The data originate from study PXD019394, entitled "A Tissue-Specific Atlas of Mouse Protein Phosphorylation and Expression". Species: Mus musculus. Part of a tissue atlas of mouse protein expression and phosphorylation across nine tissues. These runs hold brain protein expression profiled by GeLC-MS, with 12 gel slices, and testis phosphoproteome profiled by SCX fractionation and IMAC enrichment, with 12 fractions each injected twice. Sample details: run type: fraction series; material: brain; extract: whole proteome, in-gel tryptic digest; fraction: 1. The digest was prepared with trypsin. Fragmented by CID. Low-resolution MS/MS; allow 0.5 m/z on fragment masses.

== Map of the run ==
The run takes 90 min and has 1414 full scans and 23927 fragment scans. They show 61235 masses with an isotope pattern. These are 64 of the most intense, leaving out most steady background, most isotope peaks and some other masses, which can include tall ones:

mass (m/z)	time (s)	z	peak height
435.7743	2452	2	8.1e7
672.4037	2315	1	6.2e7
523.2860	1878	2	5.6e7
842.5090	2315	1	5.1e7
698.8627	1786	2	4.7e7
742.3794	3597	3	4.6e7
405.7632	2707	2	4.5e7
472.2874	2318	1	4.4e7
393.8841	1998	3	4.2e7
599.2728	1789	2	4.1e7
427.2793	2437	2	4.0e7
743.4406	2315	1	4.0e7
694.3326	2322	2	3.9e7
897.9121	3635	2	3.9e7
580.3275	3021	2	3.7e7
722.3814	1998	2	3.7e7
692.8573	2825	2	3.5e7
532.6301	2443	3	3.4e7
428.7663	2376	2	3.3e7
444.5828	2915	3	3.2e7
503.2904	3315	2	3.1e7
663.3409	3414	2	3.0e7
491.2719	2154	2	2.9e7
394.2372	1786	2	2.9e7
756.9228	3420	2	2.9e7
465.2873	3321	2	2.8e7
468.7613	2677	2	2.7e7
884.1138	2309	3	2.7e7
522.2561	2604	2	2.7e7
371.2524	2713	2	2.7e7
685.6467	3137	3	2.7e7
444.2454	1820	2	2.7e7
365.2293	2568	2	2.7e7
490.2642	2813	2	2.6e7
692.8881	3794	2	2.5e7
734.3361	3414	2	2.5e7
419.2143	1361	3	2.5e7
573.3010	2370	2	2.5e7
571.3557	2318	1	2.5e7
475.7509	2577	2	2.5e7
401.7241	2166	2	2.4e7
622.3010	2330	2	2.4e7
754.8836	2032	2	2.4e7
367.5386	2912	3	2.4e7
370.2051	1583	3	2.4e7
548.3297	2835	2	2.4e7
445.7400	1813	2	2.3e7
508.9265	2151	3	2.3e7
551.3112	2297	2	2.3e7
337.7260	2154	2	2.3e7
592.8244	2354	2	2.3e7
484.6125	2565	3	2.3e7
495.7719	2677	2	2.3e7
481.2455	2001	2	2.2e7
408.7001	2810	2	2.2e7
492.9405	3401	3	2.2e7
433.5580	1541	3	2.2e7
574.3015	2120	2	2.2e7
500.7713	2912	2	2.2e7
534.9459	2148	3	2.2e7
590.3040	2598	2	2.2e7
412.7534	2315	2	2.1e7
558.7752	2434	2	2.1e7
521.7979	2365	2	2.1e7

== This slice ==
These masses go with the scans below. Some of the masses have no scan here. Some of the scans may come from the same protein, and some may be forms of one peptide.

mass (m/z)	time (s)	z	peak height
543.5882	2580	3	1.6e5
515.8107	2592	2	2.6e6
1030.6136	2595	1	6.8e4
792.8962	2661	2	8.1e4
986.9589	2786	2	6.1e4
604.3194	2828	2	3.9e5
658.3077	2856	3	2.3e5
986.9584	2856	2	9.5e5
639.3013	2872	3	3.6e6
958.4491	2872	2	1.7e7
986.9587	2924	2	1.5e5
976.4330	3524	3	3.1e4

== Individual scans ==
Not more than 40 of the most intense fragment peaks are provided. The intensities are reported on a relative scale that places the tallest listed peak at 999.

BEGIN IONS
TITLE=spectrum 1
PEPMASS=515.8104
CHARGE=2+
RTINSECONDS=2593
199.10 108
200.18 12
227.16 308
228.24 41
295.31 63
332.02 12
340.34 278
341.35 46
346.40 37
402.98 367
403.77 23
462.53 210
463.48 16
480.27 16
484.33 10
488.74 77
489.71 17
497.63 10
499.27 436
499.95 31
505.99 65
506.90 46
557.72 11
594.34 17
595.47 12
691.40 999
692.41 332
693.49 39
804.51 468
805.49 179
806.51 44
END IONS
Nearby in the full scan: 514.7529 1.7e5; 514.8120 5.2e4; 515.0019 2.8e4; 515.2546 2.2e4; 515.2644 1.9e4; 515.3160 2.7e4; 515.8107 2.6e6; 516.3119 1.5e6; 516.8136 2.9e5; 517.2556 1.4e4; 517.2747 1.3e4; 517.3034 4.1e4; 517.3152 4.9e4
Peak labels: y7 (691.40) | y7++ (346.40) | y8 +L (804.51) | y8++ (402.98) | b2 +LL (227.16) | b3 +L (340.34) | a2 (199.10) | y7 M+1 (692.41) | y8 M+1 (805.49)
Peptide: LLLPSTATSK
Probability: 90%
Also possible: none found
Source protein: Receptor-type tyrosine-protein phosphatase zeta (Ptprz1, B9EKR1)

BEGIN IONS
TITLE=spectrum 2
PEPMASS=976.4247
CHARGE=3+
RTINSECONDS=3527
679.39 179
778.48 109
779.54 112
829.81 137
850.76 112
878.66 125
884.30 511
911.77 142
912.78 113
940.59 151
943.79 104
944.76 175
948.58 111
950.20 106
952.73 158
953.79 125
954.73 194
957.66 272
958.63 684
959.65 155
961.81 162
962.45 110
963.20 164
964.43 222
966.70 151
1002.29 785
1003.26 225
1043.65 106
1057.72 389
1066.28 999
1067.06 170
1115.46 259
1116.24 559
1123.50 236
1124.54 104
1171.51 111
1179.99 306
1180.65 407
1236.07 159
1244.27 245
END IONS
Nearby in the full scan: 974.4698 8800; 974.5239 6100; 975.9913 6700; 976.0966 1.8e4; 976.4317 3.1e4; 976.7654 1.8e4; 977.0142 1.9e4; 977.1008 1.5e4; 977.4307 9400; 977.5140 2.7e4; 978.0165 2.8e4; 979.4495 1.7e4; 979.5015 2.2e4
Peak labels: y18++ (958.63) | y19++ +S (1002.29) | y20++ +Q (1066.28) | y21++ +V (1116.24) | y22++ +E (1180.65) | b9 (1171.51) | b17++ (957.66) | b17-H2O++ (948.58)
Peptide: EFYQEVQSC(+57.02)TADLGITADSSNHPDN(+0.98)K
Probability: 35%
Also possible: EFYQEVQSC(+57.02)TADLGITADSSN(+0.98)HPDNK (35%); EFYQEVQ(+0.98)SC(+57.02)TADLGITADSSNHPDNK (5%); other (25%)
The fragments leave the site open.
Source protein: Receptor-type tyrosine-protein phosphatase zeta (Ptprz1, B9EKR1), if the peptide is right

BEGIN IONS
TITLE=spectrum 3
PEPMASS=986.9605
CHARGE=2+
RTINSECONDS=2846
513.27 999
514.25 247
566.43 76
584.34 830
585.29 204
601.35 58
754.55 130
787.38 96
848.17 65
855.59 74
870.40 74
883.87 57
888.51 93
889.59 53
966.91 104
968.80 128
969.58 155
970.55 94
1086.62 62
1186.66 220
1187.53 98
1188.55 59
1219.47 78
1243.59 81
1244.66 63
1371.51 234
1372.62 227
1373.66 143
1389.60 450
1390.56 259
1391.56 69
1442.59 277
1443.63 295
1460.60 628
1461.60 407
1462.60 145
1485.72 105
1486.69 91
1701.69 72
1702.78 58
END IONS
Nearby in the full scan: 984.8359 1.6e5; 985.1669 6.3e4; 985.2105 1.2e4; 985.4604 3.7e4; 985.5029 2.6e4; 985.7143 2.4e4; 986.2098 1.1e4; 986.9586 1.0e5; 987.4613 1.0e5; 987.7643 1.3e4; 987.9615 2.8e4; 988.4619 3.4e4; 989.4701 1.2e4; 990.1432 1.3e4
Peak labels: y5 (513.27) | y6 +A (584.34) | y8 +GI (754.55) | y9 +T (855.59) | y10 +D (970.55) | y12 +TD (1186.66) | y13 +E(+57.02) (1372.62) | y14 +L (1485.72) | b6 (601.35) | b7 +E(+57.02) (787.38) | b8 +T (888.51) | b11 +DDT (1219.47) | b13 +GI (1389.60) | b14 +A (1460.60) | b17 +PGS (1701.69) | y6-H2O (566.43) | b8-H2O (870.40) | b13-H2O (1371.51) | b14-H2O (1442.59) | b14-NH3 (1443.63) | y5 M+1 (514.25) | y6 M+1 (585.29) | b8 M+1 (889.59) | y12 M+1 (1187.53) | y13 M+1 (1373.66) | b13 M+1 (1390.56) | b14 M+1 (1461.60) | y14 M+1 (1486.69) | b17 M+1 (1702.78)
Peptide: DTDGVLE(+57.02)TDDTGIAPGSPR
Probability: 85%
Also possible: other (15%)
Source protein: Receptor-type tyrosine-protein phosphatase zeta (Ptprz1, B9EKR1)

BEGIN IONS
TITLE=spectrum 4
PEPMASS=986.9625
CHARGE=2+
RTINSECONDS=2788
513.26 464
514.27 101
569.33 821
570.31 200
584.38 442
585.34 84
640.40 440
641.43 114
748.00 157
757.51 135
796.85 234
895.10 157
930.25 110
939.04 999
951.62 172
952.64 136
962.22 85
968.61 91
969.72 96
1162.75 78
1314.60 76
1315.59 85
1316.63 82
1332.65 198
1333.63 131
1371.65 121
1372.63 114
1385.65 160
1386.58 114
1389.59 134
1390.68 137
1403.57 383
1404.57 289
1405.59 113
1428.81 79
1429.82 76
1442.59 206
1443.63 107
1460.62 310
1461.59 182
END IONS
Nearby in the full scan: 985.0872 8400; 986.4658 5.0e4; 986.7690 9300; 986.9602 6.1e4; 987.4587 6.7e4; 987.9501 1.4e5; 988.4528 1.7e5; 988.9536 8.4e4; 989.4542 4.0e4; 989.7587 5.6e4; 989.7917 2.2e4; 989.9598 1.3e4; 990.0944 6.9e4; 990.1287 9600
Peak labels: y5 (513.26) | y6 +A (584.38) | y13 (1315.59) | y14 +L (1428.81) | b13 (1389.59) | b14 +A (1460.62) | b6-H2O (640.40) | b13-H2O (1371.65) | b14-H2O (1442.59) | y5 M+1 (514.27) | y6 M+1 (585.34) | b6-H2O M+1 (641.43) | y13 M+1 (1316.63) | b13-H2O M+1 (1372.63) | b13 M+1 (1390.68) | y14 M+1 (1429.82) | b14-H2O M+1 (1443.63) | b14 M+1 (1461.59)
Peptide: DTD(+57.02)GVLETDDTGIAPGSPR
Probability: 15%
Also possible: D(+57.02)TDGVLETDDTGIAPGSPR (15%); other (70%)
The fragments leave the site open.
Source protein: Receptor-type tyrosine-protein phosphatase zeta (Ptprz1, B9EKR1), if the peptide is right

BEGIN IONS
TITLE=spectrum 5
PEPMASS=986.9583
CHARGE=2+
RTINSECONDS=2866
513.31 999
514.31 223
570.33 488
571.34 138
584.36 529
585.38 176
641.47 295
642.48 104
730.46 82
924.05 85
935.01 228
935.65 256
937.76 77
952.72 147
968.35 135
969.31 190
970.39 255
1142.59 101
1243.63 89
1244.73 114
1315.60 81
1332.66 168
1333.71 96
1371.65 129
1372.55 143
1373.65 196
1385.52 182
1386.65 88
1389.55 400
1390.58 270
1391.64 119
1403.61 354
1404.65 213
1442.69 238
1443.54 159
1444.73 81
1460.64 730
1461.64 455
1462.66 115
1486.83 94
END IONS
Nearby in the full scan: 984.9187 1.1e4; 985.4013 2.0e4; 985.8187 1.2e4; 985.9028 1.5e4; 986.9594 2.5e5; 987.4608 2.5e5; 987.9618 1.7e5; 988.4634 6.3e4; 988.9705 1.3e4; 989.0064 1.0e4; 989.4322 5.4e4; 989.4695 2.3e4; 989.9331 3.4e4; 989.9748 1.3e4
Peak labels: y5 (513.31) | y6 +A (584.36) | y10 (970.39) | y11 +D(+57.02) (1142.59) | y12 +T (1243.63) | y13 +E (1372.55) | b7 (730.46) | b13 (1389.55) | b14 +A (1460.64) | b13-H2O (1371.65) | b14-H2O (1442.69) | y5 M+1 (514.31) | y6 M+1 (585.38) | b13 M+1 (1390.58) | b14-H2O M+1 (1443.54) | b14 M+1 (1461.64)
Peptide: DTDGVLETD(+57.02)DTGIAPGSPR
Probability: 35%
Also possible: other (65%)
Source protein: Receptor-type tyrosine-protein phosphatase zeta (Ptprz1, B9EKR1), if the peptide is right

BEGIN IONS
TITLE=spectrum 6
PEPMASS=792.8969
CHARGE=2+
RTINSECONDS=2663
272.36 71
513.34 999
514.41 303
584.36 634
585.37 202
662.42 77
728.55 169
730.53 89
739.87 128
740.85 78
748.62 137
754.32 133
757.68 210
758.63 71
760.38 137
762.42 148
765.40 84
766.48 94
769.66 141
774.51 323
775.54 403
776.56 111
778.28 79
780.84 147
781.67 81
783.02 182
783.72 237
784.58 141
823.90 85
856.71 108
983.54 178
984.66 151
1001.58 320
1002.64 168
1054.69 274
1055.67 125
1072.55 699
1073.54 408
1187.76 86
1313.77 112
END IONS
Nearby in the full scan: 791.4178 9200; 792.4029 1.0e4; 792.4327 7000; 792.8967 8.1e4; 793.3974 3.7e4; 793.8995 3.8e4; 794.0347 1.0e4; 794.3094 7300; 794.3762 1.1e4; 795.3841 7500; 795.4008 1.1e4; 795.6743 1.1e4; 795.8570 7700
Relative to scan 3, the neutral mass is about 388.13 Da lighter. Recurring here: scan 3's y5, y6 and y8. Moved by the same mass: scan 3's b13 to 1001.58 (b10 here), b14 to 1072.55 (b11 here), b17 to 1313.77 (b14 here).
Peak labels: y2 +PR (272.36) | y5 +PGS (513.34) | y6 +A (584.36) | y8 +GI (754.32) | b7 (730.53) | b10 +TGI (1001.58) | b11 +A (1072.55) | b14 +PGS (1313.77) | b10-H2O (983.54) | y5 M+1 (514.41) | y6 M+1 (585.37) | b10 M+1 (1002.64) | b11 M+1 (1073.54)
Peptide: GVLETDDTGIAPGSPR
Probability: 90%
Also possible: none found
Source protein: Receptor-type tyrosine-protein phosphatase zeta (Ptprz1, B9EKR1)

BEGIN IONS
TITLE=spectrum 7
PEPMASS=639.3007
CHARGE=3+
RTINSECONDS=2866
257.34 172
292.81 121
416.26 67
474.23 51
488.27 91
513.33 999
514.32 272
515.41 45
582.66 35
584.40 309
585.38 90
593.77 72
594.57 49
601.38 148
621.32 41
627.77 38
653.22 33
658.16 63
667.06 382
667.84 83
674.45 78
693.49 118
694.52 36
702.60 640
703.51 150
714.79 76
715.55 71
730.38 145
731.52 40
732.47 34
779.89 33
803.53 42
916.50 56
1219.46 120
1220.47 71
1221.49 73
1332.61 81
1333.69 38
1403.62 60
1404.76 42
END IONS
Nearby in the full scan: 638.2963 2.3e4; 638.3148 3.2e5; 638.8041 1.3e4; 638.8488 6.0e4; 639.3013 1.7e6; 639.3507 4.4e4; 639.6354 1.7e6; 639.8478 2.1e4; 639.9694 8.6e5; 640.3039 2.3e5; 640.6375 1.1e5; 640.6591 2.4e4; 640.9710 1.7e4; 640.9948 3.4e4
Relative to scan 3, the neutral mass is about 57.03 Da lighter. Recurring here: scan 3's b6, y5 and y6. Moved by the same mass: that scan's b7 to 730.38, b13 to 1332.61, b14 to 1403.62.
Peak labels: y4 (416.26) | y5 +P (513.33) | y5++ (257.34) | y6 +A (584.40) | y6++ (292.81) | y12++ (593.77) | y14++ +LE (714.79) | b5 (488.27) | b6 +L (601.38) | b7 +E (730.38) | b12 (1219.46) | b13 +I (1332.61) | b13++ (667.06) | b14 +A (1403.62) | b14++ (702.60) | b14-H2O++ (693.49) | y5 M+1 (514.32) | y6 M+1 (585.38) | b7 M+1 (731.52) | b12 M+1 (1220.47) | b13 M+1 (1333.69) | b14 M+1 (1404.76)
Peptide: DTDGVLETDDTGIAPGSPR
Probability: 90%
Also possible: none found
Source protein: Receptor-type tyrosine-protein phosphatase zeta (Ptprz1, B9EKR1)

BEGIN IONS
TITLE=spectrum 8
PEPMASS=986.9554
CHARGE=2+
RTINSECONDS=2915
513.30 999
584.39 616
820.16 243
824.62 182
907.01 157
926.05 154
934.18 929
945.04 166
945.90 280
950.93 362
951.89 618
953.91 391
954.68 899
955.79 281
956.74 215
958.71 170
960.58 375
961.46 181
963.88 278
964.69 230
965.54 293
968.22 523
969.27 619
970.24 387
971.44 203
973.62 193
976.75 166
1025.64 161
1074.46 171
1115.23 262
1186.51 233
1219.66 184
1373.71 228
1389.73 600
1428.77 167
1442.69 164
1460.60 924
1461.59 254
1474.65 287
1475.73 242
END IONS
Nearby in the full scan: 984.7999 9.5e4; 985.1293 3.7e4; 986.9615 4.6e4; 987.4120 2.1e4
Peak labels: y5 (513.30) | y6 +A (584.39) | y12 (1186.51) | y14 +LE (1428.77) | b11 (1219.66) | b13 +GI (1389.73) | b14 +A (1460.60) | b14-H2O (1442.69) | b14 M+1 (1461.59)
Peptide: (+57.02)-DTDGVLETDDTGIAPGSPR
Probability: 20%
Also possible: D(+57.02)TDGVLETDDTGIAPGSPR (10%); DTD(+57.02)GVLETDDTGIAPGSPR (10%); other (60%)
The fragments leave the site open.
Source protein: Receptor-type tyrosine-protein phosphatase zeta (Ptprz1, B9EKR1), if the peptide is right

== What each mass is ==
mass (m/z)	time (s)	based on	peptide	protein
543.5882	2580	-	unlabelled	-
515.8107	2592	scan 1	LLLPSTATSK	Ptprz1
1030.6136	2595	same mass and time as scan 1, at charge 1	LLLPSTATSK	Ptprz1
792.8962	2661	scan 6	GVLETDDTGIAPGSPR	Ptprz1
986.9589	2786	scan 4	DTD(+57.02)GVLETDDTGIAPGSPR (only a guess)	Ptprz1, if the peptide is right
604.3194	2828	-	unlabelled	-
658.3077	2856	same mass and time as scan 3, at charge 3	DTDGVLE(+57.02)TDDTGIAPGSPR	Ptprz1
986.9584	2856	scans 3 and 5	DTDGVLE(+57.02)TDDTGIAPGSPR	Ptprz1
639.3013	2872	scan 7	DTDGVLETDDTGIAPGSPR	Ptprz1
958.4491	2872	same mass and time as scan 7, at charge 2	DTDGVLETDDTGIAPGSPR	Ptprz1
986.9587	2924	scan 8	(+57.02)-DTDGVLETDDTGIAPGSPR (only a guess)	Ptprz1, if the peptide is right
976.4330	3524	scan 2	EFYQEVQSC(+57.02)TADLGITADSSNHPDN(+0.98)K (only a guess)	Ptprz1, if the peptide is right

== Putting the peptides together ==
- Scans 1, 3, 6 and 7: 3 peptides of Receptor-type tyrosine-protein phosphatase zeta (Ptprz1, B9EKR1). These scans cover residues 1400-1409 and 1574-1592 of its 2312 residues. Scans 2, 4, 5 and 8 may belong here too.